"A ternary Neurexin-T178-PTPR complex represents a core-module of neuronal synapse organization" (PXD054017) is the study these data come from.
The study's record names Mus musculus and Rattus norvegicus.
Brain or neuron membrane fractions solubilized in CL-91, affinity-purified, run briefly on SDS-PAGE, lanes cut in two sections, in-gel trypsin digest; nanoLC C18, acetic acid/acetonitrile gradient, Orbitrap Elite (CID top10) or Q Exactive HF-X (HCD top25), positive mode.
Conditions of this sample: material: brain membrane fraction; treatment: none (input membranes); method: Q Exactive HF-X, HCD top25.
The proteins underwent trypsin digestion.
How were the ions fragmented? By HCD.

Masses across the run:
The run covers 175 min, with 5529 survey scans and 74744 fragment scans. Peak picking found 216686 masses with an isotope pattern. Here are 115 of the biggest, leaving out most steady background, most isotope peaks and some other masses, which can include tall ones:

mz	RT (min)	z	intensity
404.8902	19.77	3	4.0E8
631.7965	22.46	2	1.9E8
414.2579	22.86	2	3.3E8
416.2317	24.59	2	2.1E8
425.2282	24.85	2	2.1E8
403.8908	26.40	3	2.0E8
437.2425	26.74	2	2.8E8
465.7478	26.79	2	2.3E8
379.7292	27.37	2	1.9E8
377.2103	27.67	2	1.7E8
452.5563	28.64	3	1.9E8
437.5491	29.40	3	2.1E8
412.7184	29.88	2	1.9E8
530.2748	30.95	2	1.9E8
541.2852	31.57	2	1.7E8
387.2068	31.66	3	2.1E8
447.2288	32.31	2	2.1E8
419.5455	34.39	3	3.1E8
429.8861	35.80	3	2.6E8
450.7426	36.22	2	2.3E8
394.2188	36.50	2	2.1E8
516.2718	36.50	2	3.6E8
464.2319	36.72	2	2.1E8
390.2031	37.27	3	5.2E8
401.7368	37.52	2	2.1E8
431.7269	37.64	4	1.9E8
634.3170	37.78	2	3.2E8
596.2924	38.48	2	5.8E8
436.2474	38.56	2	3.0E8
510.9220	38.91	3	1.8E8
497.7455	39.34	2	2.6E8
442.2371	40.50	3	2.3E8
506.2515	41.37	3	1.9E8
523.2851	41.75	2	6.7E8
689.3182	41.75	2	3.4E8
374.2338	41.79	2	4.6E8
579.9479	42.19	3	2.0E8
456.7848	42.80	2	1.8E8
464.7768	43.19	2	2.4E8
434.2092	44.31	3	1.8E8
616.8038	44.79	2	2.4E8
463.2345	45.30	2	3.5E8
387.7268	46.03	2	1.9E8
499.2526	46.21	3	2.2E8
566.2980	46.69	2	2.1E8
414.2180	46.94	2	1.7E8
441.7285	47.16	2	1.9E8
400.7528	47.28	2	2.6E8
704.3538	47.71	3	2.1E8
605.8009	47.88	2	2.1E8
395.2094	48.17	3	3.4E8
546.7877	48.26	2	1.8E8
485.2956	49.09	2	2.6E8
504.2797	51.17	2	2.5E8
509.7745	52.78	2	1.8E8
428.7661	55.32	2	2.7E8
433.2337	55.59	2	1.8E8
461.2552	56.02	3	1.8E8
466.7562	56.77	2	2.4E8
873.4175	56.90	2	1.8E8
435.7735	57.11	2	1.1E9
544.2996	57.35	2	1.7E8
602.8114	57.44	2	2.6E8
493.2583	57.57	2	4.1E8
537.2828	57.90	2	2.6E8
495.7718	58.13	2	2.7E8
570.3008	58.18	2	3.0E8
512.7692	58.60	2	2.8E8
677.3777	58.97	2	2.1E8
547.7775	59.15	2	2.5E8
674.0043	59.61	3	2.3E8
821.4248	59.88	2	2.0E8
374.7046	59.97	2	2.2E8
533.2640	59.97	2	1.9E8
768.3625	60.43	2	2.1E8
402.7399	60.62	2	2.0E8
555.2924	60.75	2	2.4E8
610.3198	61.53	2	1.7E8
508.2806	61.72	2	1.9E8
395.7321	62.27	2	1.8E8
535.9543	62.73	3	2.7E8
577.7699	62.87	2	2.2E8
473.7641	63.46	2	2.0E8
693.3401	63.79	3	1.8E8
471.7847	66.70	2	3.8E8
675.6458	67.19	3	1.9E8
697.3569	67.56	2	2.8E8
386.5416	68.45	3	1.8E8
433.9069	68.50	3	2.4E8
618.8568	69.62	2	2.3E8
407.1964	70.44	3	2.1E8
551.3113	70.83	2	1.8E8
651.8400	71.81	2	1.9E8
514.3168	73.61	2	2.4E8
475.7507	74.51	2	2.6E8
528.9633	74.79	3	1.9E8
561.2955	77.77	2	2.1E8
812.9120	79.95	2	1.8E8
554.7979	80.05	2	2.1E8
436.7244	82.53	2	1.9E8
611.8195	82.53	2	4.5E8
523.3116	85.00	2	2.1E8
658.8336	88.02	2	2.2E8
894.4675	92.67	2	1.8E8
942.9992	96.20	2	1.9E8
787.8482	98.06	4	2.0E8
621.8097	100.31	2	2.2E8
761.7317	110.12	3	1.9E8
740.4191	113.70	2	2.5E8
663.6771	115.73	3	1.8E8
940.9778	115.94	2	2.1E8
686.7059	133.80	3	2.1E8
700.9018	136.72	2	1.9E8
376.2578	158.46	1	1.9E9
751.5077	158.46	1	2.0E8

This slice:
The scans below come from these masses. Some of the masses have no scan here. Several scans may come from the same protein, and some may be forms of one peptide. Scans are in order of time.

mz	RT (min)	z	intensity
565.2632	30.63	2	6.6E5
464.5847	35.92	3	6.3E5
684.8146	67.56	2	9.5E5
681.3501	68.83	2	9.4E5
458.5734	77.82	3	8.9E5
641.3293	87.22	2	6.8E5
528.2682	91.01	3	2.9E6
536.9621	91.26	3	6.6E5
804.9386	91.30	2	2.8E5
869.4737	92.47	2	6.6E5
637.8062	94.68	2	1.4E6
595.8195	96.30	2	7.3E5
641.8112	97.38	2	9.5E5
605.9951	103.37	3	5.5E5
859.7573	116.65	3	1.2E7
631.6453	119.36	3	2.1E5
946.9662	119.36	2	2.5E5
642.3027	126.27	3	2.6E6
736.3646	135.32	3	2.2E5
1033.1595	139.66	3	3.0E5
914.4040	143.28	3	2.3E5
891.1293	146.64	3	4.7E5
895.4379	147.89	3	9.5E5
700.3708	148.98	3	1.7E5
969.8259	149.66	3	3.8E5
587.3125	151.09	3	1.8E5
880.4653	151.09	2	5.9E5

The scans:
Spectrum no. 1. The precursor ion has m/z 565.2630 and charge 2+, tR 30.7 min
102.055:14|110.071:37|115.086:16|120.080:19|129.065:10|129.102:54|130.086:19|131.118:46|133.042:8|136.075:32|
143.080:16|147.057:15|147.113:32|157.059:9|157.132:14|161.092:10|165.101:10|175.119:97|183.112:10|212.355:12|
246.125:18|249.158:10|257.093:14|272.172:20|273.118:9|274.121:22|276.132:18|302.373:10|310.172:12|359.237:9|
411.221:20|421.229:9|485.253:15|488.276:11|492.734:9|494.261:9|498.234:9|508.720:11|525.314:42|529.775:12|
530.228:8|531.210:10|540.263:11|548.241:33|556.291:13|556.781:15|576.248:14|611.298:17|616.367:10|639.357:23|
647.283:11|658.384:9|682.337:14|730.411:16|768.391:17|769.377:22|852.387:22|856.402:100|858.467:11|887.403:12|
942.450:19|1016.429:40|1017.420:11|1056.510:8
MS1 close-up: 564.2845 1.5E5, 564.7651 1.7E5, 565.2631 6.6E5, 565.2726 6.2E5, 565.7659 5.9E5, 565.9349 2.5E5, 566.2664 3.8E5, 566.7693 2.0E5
Sequences that fit:
1. IC[+57.0215]SSAAETYK (firm, 99%)
Ion assignments: 856.402 = y_8, 129.102 = y_1-H2O, 1016.429 = y_9, 147.113 = y_1, 136.075 = imm. Y, 769.377 = y_7, 274.121 = b_2, 411.221 = y_3, 130.086 = y_1-NH3, 246.125 = a_2, 611.298 = y_5, 682.337 = y_6, 102.055 = imm. E, 310.172 = y_2, 1017.420 = y_9 isotope, 540.263 = y_4, 508.720 = y_9^2, 133.042 = imm. C(cam)

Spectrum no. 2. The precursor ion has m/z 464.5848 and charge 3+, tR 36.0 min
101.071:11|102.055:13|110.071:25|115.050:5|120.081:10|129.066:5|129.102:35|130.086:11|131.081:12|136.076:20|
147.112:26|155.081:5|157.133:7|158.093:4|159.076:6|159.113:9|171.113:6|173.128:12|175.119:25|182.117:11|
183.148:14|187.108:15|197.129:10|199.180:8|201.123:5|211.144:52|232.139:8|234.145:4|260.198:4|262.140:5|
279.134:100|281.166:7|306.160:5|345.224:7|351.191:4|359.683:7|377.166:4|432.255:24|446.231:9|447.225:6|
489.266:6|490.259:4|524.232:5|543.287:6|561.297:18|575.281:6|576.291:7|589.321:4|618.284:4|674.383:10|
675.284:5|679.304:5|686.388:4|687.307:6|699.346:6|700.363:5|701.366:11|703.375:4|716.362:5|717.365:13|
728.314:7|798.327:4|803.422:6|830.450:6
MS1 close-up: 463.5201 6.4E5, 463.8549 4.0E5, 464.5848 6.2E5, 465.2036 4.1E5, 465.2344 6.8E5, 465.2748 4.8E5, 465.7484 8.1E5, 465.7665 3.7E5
Sequences that fit:
1. KHHSVELESLGR (firm, 99%)
Ion assignments: 110.071 = imm. H, 175.119 = y_1, 432.255 = y_4, 561.297 = y_5, 102.055 = imm. E, 674.383 = y_6, 232.139 = y_2, 345.224 = y_3, 359.683 = b_6^2, 803.422 = y_7, 543.287 = y_5-H2O, 589.321 = b_5, 158.093 = y_1-NH3

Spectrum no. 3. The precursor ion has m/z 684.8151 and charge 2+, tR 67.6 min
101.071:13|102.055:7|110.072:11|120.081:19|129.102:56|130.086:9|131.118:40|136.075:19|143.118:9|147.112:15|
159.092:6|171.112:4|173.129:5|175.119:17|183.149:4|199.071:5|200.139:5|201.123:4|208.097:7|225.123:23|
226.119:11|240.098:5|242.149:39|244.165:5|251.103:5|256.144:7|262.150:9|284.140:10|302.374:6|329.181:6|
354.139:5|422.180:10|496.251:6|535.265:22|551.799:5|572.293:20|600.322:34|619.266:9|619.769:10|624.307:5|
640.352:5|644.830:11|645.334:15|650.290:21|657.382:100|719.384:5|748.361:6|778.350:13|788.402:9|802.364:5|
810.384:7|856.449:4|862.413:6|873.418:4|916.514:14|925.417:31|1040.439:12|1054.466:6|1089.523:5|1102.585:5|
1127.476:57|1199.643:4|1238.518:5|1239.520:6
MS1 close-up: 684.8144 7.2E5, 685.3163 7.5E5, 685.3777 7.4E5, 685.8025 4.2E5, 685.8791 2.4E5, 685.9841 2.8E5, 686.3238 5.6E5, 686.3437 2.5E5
Sequences that fit:
1. LQSDFQDLC[+57.0215]SR (firm, 99%)
Ion assignments: 1127.476 = y_9, 242.149 = b_2, 925.417 = y_7, 225.123 = b_2-NH3, 535.265 = y_4, 650.290 = y_5, 120.081 = imm. F, 175.119 = y_1, 778.350 = y_6, 101.071 = imm. Q, 1040.439 = y_8, 422.180 = y_3, 619.769 = y_10-H2O^2 isotope, 262.150 = y_2, 619.266 = y_10-H2O^2, 1239.520 = y_10-NH3 isotope, 329.181 = b_3, 1238.518 = y_10-NH3
Apparently also in the isolation window: STQEDWQSFSR (2+, m/z 685.80): 496.251 = y_4, 624.307 = y_5, 810.384 = y_6, 1054.466 = y_8

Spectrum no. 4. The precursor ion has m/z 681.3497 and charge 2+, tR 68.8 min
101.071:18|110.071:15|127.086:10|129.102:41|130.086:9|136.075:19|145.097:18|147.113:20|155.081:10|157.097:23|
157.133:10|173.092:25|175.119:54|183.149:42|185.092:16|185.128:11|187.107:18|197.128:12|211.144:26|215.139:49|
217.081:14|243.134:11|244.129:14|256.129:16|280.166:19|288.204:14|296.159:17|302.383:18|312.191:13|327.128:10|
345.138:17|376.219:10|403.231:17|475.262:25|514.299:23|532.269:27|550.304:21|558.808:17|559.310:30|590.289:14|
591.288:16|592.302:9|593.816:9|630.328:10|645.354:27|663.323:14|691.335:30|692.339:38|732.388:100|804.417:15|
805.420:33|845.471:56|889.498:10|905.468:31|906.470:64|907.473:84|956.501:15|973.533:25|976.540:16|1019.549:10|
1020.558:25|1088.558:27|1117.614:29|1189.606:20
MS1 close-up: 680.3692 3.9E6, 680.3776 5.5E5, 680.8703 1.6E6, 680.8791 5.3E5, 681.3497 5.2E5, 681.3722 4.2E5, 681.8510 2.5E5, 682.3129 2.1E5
Sequences that fit:
1. ATTDQLSLEVER (firm, 99%)
Ion assignments: 732.388 = y_6, 845.471 = y_7, 175.119 = y_1, 1088.558 = y_9, 532.269 = y_4, 645.354 = y_5, 973.533 = y_8, 173.092 = b_2, 1189.606 = y_10, 101.071 = imm. Q, 145.097 = a_2, 345.138 = internal TDQ, 403.231 = y_3, 256.129 = b_3-H2O, 956.501 = y_8-NH3, 155.081 = b_2-H2O, 327.128 = internal TDQ-H2O
Apparently also in the isolation window: VGSPLTLTDAQTR (2+, m/z 679.87): 157.097 = b_2, 244.129 = b_3, 475.262 = y_4, 590.289 = y_5, 691.335 = y_6, 804.417 = y_7, 905.468 = y_8

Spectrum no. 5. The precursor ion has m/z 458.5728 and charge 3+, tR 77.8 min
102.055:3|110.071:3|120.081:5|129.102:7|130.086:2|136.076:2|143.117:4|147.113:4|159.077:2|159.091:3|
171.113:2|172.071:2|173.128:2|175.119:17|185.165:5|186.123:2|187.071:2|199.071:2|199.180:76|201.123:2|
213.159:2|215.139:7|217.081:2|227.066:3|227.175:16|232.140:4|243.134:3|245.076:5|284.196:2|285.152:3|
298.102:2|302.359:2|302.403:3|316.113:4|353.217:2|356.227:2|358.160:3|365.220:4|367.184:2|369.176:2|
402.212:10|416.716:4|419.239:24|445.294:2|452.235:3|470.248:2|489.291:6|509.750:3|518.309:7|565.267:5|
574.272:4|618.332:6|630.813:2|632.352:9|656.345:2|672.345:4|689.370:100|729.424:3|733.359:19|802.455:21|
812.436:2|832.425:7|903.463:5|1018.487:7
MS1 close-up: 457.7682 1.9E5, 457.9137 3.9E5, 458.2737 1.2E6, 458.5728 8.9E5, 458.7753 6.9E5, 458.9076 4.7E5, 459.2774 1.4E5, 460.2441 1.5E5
Sequences that fit:
1. ILEDAVDEWKR (firm, 99%)
Ion assignments: 199.180 = a_2, 733.359 = y_5, 175.119 = y_1, 227.175 = b_2, 1018.487 = y_8, 832.425 = y_6, 618.332 = y_4, 489.291 = y_3, 903.463 = y_7, 565.267 = y_9-H2O^2, 316.113 = internal EDA, 574.272 = y_9^2, 416.716 = y_6^2, 102.055 = imm. E, 358.160 = internal LED, 509.750 = y_8^2, 452.235 = y_7^2, 159.091 = imm. W, 367.184 = y_5^2, 630.813 = y_10^2, 298.102 = internal EDA-H2O

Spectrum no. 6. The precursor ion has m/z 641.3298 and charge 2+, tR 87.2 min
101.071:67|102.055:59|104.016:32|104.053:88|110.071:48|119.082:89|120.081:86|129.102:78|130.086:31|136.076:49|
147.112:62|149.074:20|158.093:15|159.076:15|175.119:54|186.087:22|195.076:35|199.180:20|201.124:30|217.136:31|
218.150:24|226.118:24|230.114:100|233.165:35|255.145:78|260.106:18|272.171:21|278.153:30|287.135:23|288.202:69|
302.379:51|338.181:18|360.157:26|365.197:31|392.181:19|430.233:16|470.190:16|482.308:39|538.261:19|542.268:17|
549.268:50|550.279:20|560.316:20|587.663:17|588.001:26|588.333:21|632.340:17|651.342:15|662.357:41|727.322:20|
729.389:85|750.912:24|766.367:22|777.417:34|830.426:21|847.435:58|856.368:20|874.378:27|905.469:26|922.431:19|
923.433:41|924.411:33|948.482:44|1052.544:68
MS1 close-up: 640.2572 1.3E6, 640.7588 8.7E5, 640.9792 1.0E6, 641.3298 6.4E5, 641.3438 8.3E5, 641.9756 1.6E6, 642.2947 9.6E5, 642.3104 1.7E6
Sequences that fit:
1. TQFQDIMTVAK (firm, 99%)
Ion assignments: 230.114 = b_2, 104.053 = imm. M, 120.081 = imm. F, 129.102 = y_1-H2O, 1052.544 = y_9, 101.071 = imm. Q, 147.112 = y_1, 777.417 = y_7, 130.086 = y_1-NH3, 201.124 = y_2-NH3, 360.157 = b_3-NH3, 905.469 = y_8, 218.150 = y_2

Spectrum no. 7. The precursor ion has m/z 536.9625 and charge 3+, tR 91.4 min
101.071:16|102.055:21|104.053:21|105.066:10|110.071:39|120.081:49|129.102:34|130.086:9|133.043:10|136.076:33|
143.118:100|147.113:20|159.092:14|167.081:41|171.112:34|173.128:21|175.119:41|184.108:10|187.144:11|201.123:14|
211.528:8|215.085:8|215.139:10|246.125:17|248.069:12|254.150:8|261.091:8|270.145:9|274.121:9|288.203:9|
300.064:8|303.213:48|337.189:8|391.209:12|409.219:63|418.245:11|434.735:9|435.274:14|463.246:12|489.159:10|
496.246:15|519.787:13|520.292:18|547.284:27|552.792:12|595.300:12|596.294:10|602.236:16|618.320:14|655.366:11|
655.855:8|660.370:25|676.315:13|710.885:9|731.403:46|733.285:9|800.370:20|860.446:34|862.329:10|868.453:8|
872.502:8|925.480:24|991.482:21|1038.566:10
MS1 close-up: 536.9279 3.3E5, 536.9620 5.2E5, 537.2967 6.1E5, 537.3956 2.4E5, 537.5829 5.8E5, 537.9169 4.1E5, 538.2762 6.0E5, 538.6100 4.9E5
Sequences that fit:
1. GLEGTILGHLSQQQK (firm, 99%)
Ion assignments: 143.118 = a_2, 731.403 = y_6, 110.071 = imm. H, 171.112 = b_2, 129.102 = y_1-H2O, 925.480 = y_8, 102.055 = imm. E, 147.113 = y_1, 101.071 = imm. Q, 618.320 = y_5, 519.787 = y_9^2, 463.246 = y_8^2, 655.366 = y_12^2, 1038.566 = y_9, 130.086 = y_1-NH3, 710.885 = y_13-H2O^2, 434.735 = y_7^2

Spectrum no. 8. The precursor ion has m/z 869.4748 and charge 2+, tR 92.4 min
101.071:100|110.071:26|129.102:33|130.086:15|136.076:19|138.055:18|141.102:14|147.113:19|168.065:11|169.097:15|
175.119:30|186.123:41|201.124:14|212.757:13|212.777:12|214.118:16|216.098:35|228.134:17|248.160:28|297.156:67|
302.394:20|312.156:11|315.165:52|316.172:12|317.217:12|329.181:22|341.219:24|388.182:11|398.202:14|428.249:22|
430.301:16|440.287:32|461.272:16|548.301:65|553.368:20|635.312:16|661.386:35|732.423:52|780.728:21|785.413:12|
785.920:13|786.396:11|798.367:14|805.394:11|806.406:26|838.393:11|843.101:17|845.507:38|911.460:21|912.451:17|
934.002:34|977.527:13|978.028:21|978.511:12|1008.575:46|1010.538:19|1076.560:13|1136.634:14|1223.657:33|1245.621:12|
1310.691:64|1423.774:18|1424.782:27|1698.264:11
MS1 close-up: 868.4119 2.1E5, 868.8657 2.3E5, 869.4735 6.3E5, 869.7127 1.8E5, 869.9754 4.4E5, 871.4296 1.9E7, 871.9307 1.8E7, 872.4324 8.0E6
Sequences that fit:
1. VSQLSSQYLALSNVTK (firm, 99%)
Ion assignments: 101.071 = imm. Q, 297.156 = b_3-H2O, 548.301 = y_5, 1310.691 = y_12, 732.423 = y_7, 315.165 = b_3, 1008.575 = y_9, 186.123 = internal NV-CO, 845.507 = y_8, 661.386 = y_6, 216.098 = internal SQ, 1223.657 = y_11, 129.102 = y_1-H2O, 248.160 = y_2, 1424.782 = y_13 isotope, 329.181 = internal SQL, 428.249 = b_4, 147.113 = y_1, 136.076 = imm. Y, 1423.774 = y_13, 214.118 = internal NV, 461.272 = y_4, 169.097 = b_2-H2O, 130.086 = y_1-NH3, 201.124 = internal LS, 1136.634 = y_10, 316.172 = b_3 isotope

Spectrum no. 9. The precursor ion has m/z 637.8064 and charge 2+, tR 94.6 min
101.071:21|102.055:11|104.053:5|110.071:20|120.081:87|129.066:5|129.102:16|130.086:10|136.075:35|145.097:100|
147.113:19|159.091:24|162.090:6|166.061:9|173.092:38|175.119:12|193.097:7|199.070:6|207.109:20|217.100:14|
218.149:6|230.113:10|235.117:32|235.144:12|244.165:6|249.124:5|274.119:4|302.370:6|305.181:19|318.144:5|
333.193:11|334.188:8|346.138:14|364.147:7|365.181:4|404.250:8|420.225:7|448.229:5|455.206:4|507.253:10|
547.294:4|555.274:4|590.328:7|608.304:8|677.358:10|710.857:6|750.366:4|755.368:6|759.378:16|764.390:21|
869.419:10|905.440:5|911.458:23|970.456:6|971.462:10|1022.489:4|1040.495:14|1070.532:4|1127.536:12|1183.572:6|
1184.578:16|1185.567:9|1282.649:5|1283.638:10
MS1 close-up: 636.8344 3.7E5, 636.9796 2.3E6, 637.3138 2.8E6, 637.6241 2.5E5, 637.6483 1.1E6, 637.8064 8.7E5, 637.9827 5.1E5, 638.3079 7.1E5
Sequences that fit:
1. FSEFSSWVSAK (firm, 99%)
Ion assignments: 120.081 = imm. F, 159.091 = imm. W, 911.458 = y_8, 764.390 = y_7, 207.109 = a_2, 147.113 = y_1, 305.181 = y_3, 129.102 = y_1-H2O, 217.100 = b_2-H2O, 346.138 = b_3-H2O, 1040.495 = y_9, 1127.536 = y_10, 102.055 = imm. E, 677.358 = y_6, 130.086 = y_1-NH3, 404.250 = y_4, 364.147 = b_3, 590.328 = y_5, 218.149 = y_2, 555.274 = y_10-H2O^2, 274.119 = internal SW, 1022.489 = y_9-H2O
Apparently also in the isolation window: TAGYPHVNVTNFTSSWK (3+, m/z 636.98): 173.092 = b_2, 230.113 = b_3, 333.193 = y_2, 420.225 = y_3, 507.253 = y_4, 608.304 = y_5, 755.368 = y_6, 869.419 = y_7, 970.456 = y_8, 1183.572 = y_10, 1282.649 = y_11

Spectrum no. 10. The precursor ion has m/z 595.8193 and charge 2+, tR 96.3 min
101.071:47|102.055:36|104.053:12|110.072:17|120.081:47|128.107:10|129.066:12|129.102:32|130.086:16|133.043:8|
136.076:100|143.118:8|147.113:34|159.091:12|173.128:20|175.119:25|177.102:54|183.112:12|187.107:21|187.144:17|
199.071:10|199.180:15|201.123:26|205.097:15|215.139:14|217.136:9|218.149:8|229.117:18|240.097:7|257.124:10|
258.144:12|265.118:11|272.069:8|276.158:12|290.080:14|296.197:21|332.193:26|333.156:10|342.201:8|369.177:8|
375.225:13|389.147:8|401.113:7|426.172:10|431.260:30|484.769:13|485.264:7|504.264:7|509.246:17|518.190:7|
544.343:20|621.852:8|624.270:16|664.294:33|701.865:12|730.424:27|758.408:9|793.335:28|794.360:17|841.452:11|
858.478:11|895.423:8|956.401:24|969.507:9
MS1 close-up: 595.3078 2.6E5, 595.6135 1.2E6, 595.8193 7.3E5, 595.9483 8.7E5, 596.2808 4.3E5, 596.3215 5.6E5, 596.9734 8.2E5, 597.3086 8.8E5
Sequences that fit:
1. GFQQWLVNAK (firm, 99%)
Ion assignments: 177.102 = a_2, 120.081 = imm. F, 101.071 = imm. Q, 147.113 = y_1, 129.102 = y_1-H2O, 431.260 = y_4, 730.424 = y_6, 332.193 = y_3, 201.123 = y_2-NH3, 544.343 = y_5, 130.086 = y_1-NH3, 205.097 = b_2, 159.091 = imm. W, 858.478 = y_7, 333.156 = b_3, 969.507 = y_8-NH3, 218.149 = y_2, 485.264 = y_8-NH3^2

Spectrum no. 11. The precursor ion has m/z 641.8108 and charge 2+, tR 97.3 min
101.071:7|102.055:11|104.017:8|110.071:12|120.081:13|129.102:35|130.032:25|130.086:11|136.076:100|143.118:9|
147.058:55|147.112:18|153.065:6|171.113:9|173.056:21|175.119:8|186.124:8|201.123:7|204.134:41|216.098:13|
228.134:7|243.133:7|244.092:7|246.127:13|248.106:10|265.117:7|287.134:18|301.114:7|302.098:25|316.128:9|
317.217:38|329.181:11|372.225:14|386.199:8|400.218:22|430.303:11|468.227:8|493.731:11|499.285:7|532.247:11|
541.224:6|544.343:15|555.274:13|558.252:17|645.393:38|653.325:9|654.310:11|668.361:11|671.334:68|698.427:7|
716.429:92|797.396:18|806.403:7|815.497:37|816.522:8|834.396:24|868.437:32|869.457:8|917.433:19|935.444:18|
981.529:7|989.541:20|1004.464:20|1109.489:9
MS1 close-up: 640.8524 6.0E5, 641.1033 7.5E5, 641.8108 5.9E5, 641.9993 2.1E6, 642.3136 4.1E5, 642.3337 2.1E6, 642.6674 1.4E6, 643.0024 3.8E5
Sequences that fit:
1. GDELAELSSSFK (firm, 99%)
Ion assignments: 129.102 = y_1-H2O, 868.437 = y_8, 302.098 = b_3, 173.056 = b_2, 147.112 = y_1, 797.396 = y_7, 555.274 = y_5, 120.081 = imm. F, 102.055 = imm. E, 668.361 = y_6, 130.086 = y_1-NH3, 981.529 = y_9

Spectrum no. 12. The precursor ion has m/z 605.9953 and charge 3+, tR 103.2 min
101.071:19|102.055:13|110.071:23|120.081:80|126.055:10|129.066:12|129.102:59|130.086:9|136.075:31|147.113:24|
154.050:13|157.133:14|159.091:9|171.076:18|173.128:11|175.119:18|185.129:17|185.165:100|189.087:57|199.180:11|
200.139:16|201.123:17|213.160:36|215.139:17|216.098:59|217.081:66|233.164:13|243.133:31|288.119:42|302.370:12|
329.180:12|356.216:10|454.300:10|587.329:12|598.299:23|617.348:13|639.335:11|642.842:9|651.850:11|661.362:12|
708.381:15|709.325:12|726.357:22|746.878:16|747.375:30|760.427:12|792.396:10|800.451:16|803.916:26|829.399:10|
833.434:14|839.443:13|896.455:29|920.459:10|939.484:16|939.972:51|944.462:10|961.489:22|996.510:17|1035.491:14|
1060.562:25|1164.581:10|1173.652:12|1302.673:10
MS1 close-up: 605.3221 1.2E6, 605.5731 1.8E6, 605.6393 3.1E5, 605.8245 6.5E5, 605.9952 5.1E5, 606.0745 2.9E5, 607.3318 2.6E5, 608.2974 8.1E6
Sequences that fit:
1. SEALLELVQDQSLKDK (firm, 99%)
Ion assignments: 217.081 = b_2, 129.102 = y_1-H2O, 189.087 = a_2, 288.119 = b_3, 1060.562 = y_9, 147.113 = y_1, 961.489 = y_8, 101.071 = imm. Q, 800.451 = y_14^2, 708.381 = y_12^2, 833.434 = y_7, 102.055 = imm. E, 587.329 = y_10^2, 329.180 = internal QSL, 1173.652 = y_10, 651.850 = y_11^2, 944.462 = y_8-NH3, 356.216 = internal LLE, 1302.673 = y_11, 642.842 = y_11-H2O^2, 130.086 = y_1-NH3
Apparently also in the isolation window: LVTNLSGQLSELKDQMTEQRK (4+, m/z 605.32): 213.160 = b_2, 661.362 = y_5, 792.396 = y_6, 920.459 = y_7, 1035.491 = y_8

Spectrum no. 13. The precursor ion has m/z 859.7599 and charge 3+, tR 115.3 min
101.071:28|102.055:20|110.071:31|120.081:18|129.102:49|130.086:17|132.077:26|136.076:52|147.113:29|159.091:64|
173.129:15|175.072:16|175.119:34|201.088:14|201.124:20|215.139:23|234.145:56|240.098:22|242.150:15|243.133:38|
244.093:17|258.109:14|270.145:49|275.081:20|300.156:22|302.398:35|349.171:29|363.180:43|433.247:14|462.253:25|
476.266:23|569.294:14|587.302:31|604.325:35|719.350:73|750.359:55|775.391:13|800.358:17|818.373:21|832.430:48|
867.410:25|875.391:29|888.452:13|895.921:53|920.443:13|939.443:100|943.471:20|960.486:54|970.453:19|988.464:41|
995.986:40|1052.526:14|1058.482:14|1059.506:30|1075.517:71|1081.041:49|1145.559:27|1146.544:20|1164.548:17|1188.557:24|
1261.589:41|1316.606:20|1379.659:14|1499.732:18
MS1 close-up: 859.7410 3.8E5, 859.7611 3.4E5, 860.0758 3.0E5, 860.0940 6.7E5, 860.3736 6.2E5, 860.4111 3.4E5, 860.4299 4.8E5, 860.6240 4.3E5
Sequences that fit:
1. SSLEGLISGPQESKEEAEMILDSK (firm, 99%)
Ion assignments: 939.443 = y_17^2, 234.145 = y_2, 895.921 = y_16^2, 129.102 = y_1-H2O, 270.145 = b_3-H2O, 1081.041 = y_20^2, 995.986 = y_18^2, 587.302 = b_6, 147.113 = y_1, 349.171 = y_3, 101.071 = imm. Q, 1145.559 = y_21^2, 462.253 = y_4, 867.410 = y_15^2, 300.156 = internal LEG, 102.055 = imm. E, 1146.544 = y_10-H2O, 130.086 = y_1-NH3, 1164.548 = y_10, 175.072 = b_2, 569.294 = b_6-H2O, 1379.659 = y_12, 1052.526 = y_19^2, 888.452 = y_8-H2O

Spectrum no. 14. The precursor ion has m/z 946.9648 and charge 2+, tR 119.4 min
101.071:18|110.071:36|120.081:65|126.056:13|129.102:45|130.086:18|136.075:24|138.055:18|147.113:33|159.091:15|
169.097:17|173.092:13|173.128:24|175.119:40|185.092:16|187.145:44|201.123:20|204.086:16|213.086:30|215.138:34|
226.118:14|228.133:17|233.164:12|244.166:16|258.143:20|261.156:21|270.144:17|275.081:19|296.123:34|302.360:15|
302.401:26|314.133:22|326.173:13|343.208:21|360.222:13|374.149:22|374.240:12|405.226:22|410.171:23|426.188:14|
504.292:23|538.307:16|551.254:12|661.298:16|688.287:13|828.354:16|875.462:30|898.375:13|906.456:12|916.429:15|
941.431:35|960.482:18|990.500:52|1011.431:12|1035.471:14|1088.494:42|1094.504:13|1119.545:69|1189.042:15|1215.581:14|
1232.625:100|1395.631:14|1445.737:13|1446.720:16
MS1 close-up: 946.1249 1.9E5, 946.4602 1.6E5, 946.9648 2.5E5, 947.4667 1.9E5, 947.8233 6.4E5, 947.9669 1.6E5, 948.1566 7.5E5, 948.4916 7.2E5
Sequences that fit:
1. STVC[+57.0215]NVLEDASNVVVMR (firm, 99%)
Ion assignments: 1232.625 = y_11, 1119.545 = y_10, 990.500 = y_9, 175.119 = y_1, 504.292 = y_4, 405.226 = y_3, 374.149 = internal VC[+57.0215]N, 270.144 = b_3-H2O, 1446.720 = y_13 isotope, 661.298 = b_6, 1445.737 = y_13

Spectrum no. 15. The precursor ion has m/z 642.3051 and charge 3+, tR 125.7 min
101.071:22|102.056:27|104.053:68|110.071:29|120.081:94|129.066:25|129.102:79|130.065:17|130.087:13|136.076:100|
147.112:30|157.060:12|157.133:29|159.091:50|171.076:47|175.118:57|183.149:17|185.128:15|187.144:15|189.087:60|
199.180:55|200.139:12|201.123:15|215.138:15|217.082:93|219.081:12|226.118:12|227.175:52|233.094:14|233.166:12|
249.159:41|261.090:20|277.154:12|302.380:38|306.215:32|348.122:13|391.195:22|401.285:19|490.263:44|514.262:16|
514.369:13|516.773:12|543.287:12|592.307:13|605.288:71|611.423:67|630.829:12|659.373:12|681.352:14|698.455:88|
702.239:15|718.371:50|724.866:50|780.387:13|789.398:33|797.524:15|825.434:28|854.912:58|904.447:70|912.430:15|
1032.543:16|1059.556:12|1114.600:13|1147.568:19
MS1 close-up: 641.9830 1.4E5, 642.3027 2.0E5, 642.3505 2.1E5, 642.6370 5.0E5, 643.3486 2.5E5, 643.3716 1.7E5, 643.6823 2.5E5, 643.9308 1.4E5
Sequences that fit:
1. TDMESTLDKWLDVSER (firm, 99%)
Ion assignments: 217.082 = b_2, 605.288 = y_5, 904.447 = y_7, 104.053 = imm. M, 189.087 = a_2, 854.912 = y_14^2, 175.118 = y_1, 724.866 = y_12^2, 718.371 = y_6, 159.091 = imm. W, 490.263 = y_4, 789.398 = y_13^2, 102.056 = imm. E, 391.195 = y_3, 261.090 = internal ME, 1147.568 = y_9, 1032.543 = y_8, 514.262 = internal WLDV, 215.138 = internal TL, 187.144 = internal TL-CO, 912.430 = y_15^2, 681.352 = y_11^2, 233.094 = internal ME-CO, 348.122 = b_3, 780.387 = y_13-H2O^2, 543.287 = internal LDKW, 516.773 = y_8^2, 630.829 = y_10^2

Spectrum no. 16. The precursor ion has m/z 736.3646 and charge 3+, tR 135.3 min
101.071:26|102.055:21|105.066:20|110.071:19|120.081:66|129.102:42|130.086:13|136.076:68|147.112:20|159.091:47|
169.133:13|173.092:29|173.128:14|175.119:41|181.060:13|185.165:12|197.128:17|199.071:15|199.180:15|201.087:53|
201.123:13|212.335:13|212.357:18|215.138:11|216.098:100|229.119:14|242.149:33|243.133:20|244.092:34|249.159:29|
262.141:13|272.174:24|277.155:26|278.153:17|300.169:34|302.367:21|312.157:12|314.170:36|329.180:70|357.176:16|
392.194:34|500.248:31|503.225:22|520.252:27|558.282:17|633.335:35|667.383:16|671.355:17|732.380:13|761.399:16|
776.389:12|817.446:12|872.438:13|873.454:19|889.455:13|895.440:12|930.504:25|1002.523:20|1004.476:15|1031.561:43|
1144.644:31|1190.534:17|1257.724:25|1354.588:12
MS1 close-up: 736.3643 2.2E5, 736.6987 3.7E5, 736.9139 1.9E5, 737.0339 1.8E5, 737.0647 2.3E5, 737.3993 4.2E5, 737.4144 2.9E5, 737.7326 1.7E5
Sequences that fit:
1. AELWIYLQDADQQLQNMK (firm, 99%)
Ion assignments: 136.076 = imm. Y, 201.087 = b_2, 159.091 = imm. W, 129.102 = y_1-H2O, 314.170 = b_3, 633.335 = y_5, 392.194 = y_3, 500.248 = b_4, 173.092 = a_2, 520.252 = y_4, 101.071 = imm. Q, 503.225 = y_4-NH3, 102.055 = imm. E, 147.112 = y_1, 1190.534 = y_10, 278.153 = y_2, 761.399 = y_6, 357.176 = internal LQD, 1004.476 = y_8, 130.086 = y_1-NH3, 872.438 = y_7-NH3, 776.389 = b_6

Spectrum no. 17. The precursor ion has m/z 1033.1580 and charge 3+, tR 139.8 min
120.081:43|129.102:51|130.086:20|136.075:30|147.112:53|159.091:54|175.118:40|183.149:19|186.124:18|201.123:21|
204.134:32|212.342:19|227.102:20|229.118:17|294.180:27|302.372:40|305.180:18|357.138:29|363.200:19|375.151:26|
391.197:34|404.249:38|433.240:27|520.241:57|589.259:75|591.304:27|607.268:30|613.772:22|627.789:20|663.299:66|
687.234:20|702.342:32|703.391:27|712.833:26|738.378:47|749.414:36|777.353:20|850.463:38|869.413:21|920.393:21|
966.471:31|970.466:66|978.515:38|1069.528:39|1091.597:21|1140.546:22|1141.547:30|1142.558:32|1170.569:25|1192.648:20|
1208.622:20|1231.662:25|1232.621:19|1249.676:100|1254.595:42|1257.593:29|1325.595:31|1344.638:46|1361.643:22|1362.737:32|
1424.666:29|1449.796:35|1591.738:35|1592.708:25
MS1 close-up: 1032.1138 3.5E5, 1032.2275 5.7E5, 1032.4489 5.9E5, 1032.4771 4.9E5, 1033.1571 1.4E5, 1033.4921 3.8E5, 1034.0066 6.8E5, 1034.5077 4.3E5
Sequences that fit:
1. VLQEHMDLC[+57.0215]QAVESLSSTVTMFSASAQK (firm, 99%)
Ion assignments: 663.299 = b_11^2, 970.466 = y_9, 147.112 = y_1, 129.102 = y_1-H2O, 1344.638 = y_13, 120.081 = imm. F, 1069.528 = y_10, 1325.595 = b_11, 966.471 = b_8, 1257.593 = y_12, 1424.666 = b_12, 591.304 = y_6, 433.240 = y_4, 712.833 = b_12^2, 1170.569 = y_11, 869.413 = y_8, 777.353 = b_13^2, 627.789 = b_10^2, 130.086 = y_1-NH3

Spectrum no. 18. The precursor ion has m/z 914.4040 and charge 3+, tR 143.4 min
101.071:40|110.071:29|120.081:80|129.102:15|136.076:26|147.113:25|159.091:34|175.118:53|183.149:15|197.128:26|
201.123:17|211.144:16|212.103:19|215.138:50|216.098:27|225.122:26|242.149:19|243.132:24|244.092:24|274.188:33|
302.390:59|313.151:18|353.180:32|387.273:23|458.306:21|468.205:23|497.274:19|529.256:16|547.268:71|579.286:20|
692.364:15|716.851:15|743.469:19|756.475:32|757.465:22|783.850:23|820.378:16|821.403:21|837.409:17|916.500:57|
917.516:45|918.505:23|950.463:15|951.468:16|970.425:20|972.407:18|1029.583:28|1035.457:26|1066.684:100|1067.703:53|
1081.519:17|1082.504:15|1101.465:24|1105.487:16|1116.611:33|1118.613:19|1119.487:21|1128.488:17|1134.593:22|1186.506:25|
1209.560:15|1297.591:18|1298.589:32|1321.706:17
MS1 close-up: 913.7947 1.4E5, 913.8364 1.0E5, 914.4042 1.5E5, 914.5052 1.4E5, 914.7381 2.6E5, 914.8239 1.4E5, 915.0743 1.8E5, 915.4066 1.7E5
Sequences that fit:
1. ELQDWMSDAVHMLDSYC[+57.0215]LPTSDK (good, 90%)
Ion assignments: 547.268 = y_5, 215.138 = a_2, 101.071 = imm. Q, 159.091 = imm. W, 1298.589 = y_11, 353.180 = b_3-H2O, 110.071 = imm. H, 136.076 = imm. Y, 225.122 = b_2-H2O, 1035.457 = y_18^2, 147.113 = y_1, 243.132 = b_2, 468.205 = b_4-H2O, 783.850 = y_13^2, 1119.487 = y_19-H2O^2, 1297.591 = y_22-H2O^2, 1128.488 = y_19^2, 820.378 = y_7, 529.256 = y_5-H2O, 129.102 = y_1-H2O

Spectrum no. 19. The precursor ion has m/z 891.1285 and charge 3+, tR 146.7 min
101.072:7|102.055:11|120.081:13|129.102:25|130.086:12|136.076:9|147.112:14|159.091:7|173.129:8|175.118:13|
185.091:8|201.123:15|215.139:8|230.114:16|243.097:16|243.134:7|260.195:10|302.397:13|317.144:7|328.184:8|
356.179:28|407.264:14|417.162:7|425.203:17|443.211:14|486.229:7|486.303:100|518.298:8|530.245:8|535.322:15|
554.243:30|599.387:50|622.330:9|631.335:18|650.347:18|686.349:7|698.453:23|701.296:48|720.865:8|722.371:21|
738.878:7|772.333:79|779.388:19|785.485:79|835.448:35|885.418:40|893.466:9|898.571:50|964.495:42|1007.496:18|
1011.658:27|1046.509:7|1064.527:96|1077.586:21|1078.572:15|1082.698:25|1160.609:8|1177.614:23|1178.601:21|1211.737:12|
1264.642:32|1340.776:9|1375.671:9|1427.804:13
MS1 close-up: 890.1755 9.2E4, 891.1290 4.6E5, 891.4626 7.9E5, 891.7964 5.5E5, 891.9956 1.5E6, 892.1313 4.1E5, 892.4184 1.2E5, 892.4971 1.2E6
Sequences that fit:
1. KEYTSLIELTTQSLGDLEDQFLK (firm, 99%)
Ion assignments: 1064.527 = y_9, 964.495 = b_8, 835.448 = b_7, 1264.642 = y_11, 129.102 = y_1-H2O, 1177.614 = y_10, 1077.586 = b_9, 722.371 = b_6, 1178.601 = b_10, 779.388 = y_6, 650.347 = y_5, 1007.496 = y_8, 631.335 = b_11-H2O^2, 535.322 = y_4, 1078.572 = b_9 isotope, 147.112 = y_1, 407.264 = y_3, 120.081 = imm. F, 130.086 = y_1-NH3, 102.055 = imm. E, 260.195 = y_2, 136.076 = imm. Y, 1375.671 = y_12-NH3, 518.298 = y_4-NH3, 1160.609 = b_10-H2O, 738.878 = b_13-H2O^2, 317.144 = internal TQS, 101.072 = imm. Q, 1046.509 = y_9-H2O

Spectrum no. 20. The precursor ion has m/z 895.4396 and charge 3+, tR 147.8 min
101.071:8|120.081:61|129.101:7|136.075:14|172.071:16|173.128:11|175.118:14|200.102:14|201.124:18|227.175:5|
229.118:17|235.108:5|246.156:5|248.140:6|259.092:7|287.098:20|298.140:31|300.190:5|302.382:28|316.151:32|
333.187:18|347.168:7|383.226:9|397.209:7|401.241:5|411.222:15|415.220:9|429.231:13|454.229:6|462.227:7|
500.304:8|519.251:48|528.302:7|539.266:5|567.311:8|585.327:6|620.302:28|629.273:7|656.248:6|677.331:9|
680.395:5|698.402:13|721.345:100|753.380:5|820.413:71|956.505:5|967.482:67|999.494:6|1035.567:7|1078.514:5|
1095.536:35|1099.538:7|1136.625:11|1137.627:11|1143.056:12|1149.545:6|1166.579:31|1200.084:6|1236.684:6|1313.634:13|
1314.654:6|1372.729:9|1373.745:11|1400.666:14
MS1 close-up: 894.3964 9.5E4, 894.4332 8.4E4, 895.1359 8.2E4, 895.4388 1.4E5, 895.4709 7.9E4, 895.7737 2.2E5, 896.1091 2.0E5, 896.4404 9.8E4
Sequences that fit:
1. IDSIVGLEEEAQSFAQFVTTGESAR (firm, 99%)
Ion assignments: 721.345 = y_7, 820.413 = y_8, 967.482 = y_9, 120.081 = imm. F, 519.251 = y_5, 1095.536 = y_10, 316.151 = b_3, 298.140 = b_3-H2O, 1166.579 = y_11, 620.302 = y_6, 201.124 = a_2, 333.187 = y_3, 229.118 = b_2, 411.222 = b_4-H2O, 175.118 = y_1, 200.102 = internal AQ, 1400.666 = y_13, 698.402 = b_7, 429.231 = b_4, 1313.634 = y_12, 415.220 = internal DSIV, 101.071 = imm. Q, 500.304 = a_5, 567.311 = b_6-H2O, 462.227 = y_4, 259.092 = internal EE, 528.302 = b_5, 347.168 = internal FAQ, 585.327 = b_6, 1149.545 = y_11-NH3, 1314.654 = y_12 isotope, 235.108 = internal SF, 680.395 = b_7-H2O, 539.266 = y_10-H2O^2, 401.241 = a_4, 1078.514 = y_10-NH3, 956.505 = b_9, 246.156 = y_2, 300.190 = internal SIV

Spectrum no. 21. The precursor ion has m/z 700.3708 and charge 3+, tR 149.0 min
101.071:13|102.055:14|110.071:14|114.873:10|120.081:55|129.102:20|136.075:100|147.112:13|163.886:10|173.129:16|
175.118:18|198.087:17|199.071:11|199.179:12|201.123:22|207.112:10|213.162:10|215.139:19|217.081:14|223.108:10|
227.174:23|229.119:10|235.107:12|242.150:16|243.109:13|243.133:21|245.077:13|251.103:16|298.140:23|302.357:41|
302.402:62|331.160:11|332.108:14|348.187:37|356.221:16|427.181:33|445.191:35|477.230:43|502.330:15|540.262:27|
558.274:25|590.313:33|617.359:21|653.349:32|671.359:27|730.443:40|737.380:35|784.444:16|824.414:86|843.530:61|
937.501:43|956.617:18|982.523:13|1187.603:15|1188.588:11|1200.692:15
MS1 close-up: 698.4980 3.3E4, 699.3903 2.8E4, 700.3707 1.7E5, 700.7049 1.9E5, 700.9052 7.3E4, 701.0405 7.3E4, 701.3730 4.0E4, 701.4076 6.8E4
Sequences that fit:
1. ESVELLLQSYISFIENSK (firm, 99%)
Ion assignments: 136.075 = imm. Y, 824.414 = y_7, 120.081 = imm. F, 477.230 = y_4, 937.501 = y_8, 348.187 = y_3, 445.191 = b_4, 737.380 = y_6, 427.181 = b_4-H2O, 590.313 = y_5, 653.349 = b_6-H2O, 540.262 = b_5-H2O, 671.359 = b_6, 558.274 = b_5, 298.140 = b_3-H2O, 227.174 = internal LL, 201.123 = internal IS, 243.133 = internal EL, 129.102 = y_1-H2O, 215.139 = internal EL-CO, 242.150 = internal LQ, 356.221 = internal ELL, 784.444 = b_7, 173.129 = internal IS-CO, 251.103 = internal SY, 102.055 = a_1, 217.081 = b_2, 101.071 = imm. Q, 147.112 = y_1, 235.107 = internal SF, 199.179 = internal LL-CO, 331.160 = y_3-NH3, 199.071 = b_2-H2O, 229.119 = internal VE, 223.108 = internal SY-CO, 207.112 = internal SF-CO

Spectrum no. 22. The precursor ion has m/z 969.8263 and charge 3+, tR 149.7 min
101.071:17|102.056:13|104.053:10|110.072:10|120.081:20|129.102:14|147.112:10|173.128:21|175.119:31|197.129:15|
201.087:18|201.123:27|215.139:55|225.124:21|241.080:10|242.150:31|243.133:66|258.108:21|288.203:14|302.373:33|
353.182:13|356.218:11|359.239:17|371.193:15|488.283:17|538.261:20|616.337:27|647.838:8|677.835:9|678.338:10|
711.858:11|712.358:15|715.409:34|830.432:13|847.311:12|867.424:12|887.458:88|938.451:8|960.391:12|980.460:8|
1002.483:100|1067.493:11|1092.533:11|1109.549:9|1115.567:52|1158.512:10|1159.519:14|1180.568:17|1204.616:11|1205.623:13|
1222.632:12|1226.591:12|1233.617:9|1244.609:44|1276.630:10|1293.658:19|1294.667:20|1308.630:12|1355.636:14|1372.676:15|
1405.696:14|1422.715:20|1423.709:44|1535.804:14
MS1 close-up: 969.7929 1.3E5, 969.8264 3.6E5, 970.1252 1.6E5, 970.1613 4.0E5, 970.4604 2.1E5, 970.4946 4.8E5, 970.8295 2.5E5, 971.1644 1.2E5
Sequences that fit:
1. ELISADLEHTLAELQELDGDVQEALR (firm, 99%)
Ion assignments: 1002.483 = y_9, 887.458 = y_8, 243.133 = b_2, 215.139 = a_2, 1115.567 = y_10, 1244.609 = y_11, 715.409 = y_6, 175.119 = y_1, 242.150 = internal LQ, 616.337 = y_5, 201.123 = internal IS, 173.128 = internal IS-CO, 258.108 = internal QE, 225.124 = b_2-H2O, 1422.715 = b_13, 1294.667 = b_12 isotope, 1293.658 = b_12, 201.087 = internal AE, 488.283 = y_4, 359.239 = y_3, 101.071 = imm. Q, 371.193 = internal ELQ, 1372.676 = y_12, 712.358 = b_13^2 isotope, 1355.636 = y_12-NH3, 1535.804 = b_14, 288.203 = y_2, 353.182 = internal ELQ-H2O, 830.432 = y_7, 102.056 = a_1, 1205.623 = b_11-H2O isotope, 1226.591 = y_11-H2O, 1222.632 = b_11, 1204.616 = b_11-H2O, 711.858 = b_13^2, 356.218 = b_3, 110.072 = imm. H, 678.338 = y_12-H2O^2 isotope, 1276.630 = y_23^2, 1109.549 = b_10, 677.835 = y_12-H2O^2

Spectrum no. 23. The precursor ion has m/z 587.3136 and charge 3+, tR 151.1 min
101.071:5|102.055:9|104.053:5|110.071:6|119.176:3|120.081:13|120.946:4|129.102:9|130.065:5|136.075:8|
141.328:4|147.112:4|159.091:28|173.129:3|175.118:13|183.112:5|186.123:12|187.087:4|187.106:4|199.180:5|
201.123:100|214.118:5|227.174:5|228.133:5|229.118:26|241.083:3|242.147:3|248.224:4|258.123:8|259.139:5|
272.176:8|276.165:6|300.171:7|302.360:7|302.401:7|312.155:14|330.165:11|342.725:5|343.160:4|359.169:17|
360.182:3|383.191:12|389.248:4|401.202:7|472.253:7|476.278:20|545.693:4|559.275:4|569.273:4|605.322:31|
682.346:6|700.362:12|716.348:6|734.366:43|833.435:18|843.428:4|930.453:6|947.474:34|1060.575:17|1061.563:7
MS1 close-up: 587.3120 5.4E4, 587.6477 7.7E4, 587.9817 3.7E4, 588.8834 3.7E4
Sequences that fit:
1. DITAWLINVEESLTR (firm, 99%)
Ion assignments: 201.123 = a_2, 734.366 = y_6, 947.474 = y_8, 605.322 = y_5, 159.091 = imm. W, 229.118 = b_2, 476.278 = y_4, 833.435 = y_7, 359.169 = y_6-NH3^2, 312.155 = b_3-H2O, 175.118 = y_1, 700.362 = b_6, 186.123 = y_3-H2O^2, 383.191 = b_4-H2O, 330.165 = b_3, 102.055 = imm. E, 258.123 = internal AW, 272.176 = internal WL-CO, 401.202 = b_4, 300.171 = internal WL, 472.253 = internal ITAW, 276.165 = y_2, 930.453 = y_8-NH3, 716.348 = y_6-H2O, 682.346 = b_6-H2O, 259.139 = y_2-NH3, 228.133 = internal IN, 199.180 = internal LI-CO, 214.118 = internal NV, 227.174 = internal LI, 389.248 = y_3, 569.273 = b_5-H2O, 343.160 = internal NVE

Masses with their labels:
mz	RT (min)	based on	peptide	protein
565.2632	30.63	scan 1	IC[+57.0215]SSAAETYK	Syne1
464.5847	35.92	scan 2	KHHSVELESLGR	Syne1
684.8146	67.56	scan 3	LQSDFQDLC[+57.0215]SR	Syne1
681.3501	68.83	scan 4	ATTDQLSLEVER	Syne1
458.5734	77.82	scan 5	ILEDAVDEWKR	Syne1
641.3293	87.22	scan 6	TQFQDIMTVAK	Syne1
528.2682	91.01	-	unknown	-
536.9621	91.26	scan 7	GLEGTILGHLSQQQK	Syne1
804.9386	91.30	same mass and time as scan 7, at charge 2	GLEGTILGHLSQQQK	Syne1
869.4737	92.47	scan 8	VSQLSSQYLALSNVTK	Syne1
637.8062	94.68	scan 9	FSEFSSWVSAK	Syne1
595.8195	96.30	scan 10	GFQQWLVNAK	Syne1
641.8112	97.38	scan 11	GDELAELSSSFK	Syne1
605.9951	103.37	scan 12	SEALLELVQDQSLKDK	Syne1
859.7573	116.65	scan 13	SSLEGLISGPQESKEEAEMILDSK	Syne1
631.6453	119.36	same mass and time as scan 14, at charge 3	STVC[+57.0215]NVLEDASNVVVMR	Syne1
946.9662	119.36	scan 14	STVC[+57.0215]NVLEDASNVVVMR	Syne1
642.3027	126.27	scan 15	TDMESTLDKWLDVSER	Syne1
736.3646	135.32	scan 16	AELWIYLQDADQQLQNMK	Syne1
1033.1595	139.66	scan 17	VLQEHMDLC[+57.0215]QAVESLSSTVTMFSASAQK	Syne1
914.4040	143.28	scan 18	ELQDWMSDAVHMLDSYC[+57.0215]LPTSDK	Syne1
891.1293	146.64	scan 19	KEYTSLIELTTQSLGDLEDQFLK	Syne1
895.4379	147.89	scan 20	IDSIVGLEEEAQSFAQFVTTGESAR	Syne1
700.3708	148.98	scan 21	ESVELLLQSYISFIENSK	Syne1
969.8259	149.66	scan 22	ELISADLEHTLAELQELDGDVQEALR	Syne1
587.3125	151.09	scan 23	DITAWLINVEESLTR	Syne1
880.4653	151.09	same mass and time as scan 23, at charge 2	DITAWLINVEESLTR	Syne1

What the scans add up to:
- Scans 1, 2, 3, 4, 5, 6, 7, 8, 9, 10, 11, 12, 13, 14, 15, 16, 17, 18, 19, 20, 21, 22 and 23: 23 peptides of Nesprin-1 (Syne1, Q6ZWR6). These scans cover residues 534-551, 1133-1143, 1204-1215, 1243-1266, 1495-1519, 1540-1554, 1579-1616, 1948-1959, 2094-2110, 2167-2182, 2313-2327, 2367-2378, 2817-2827, 3073-3082, 3252-3267, 3289-3311, 3878-3893, 3897-3907, 4138-4155, 4672-4694, 4955-4980 and 5203-5213 of its 8799 residues.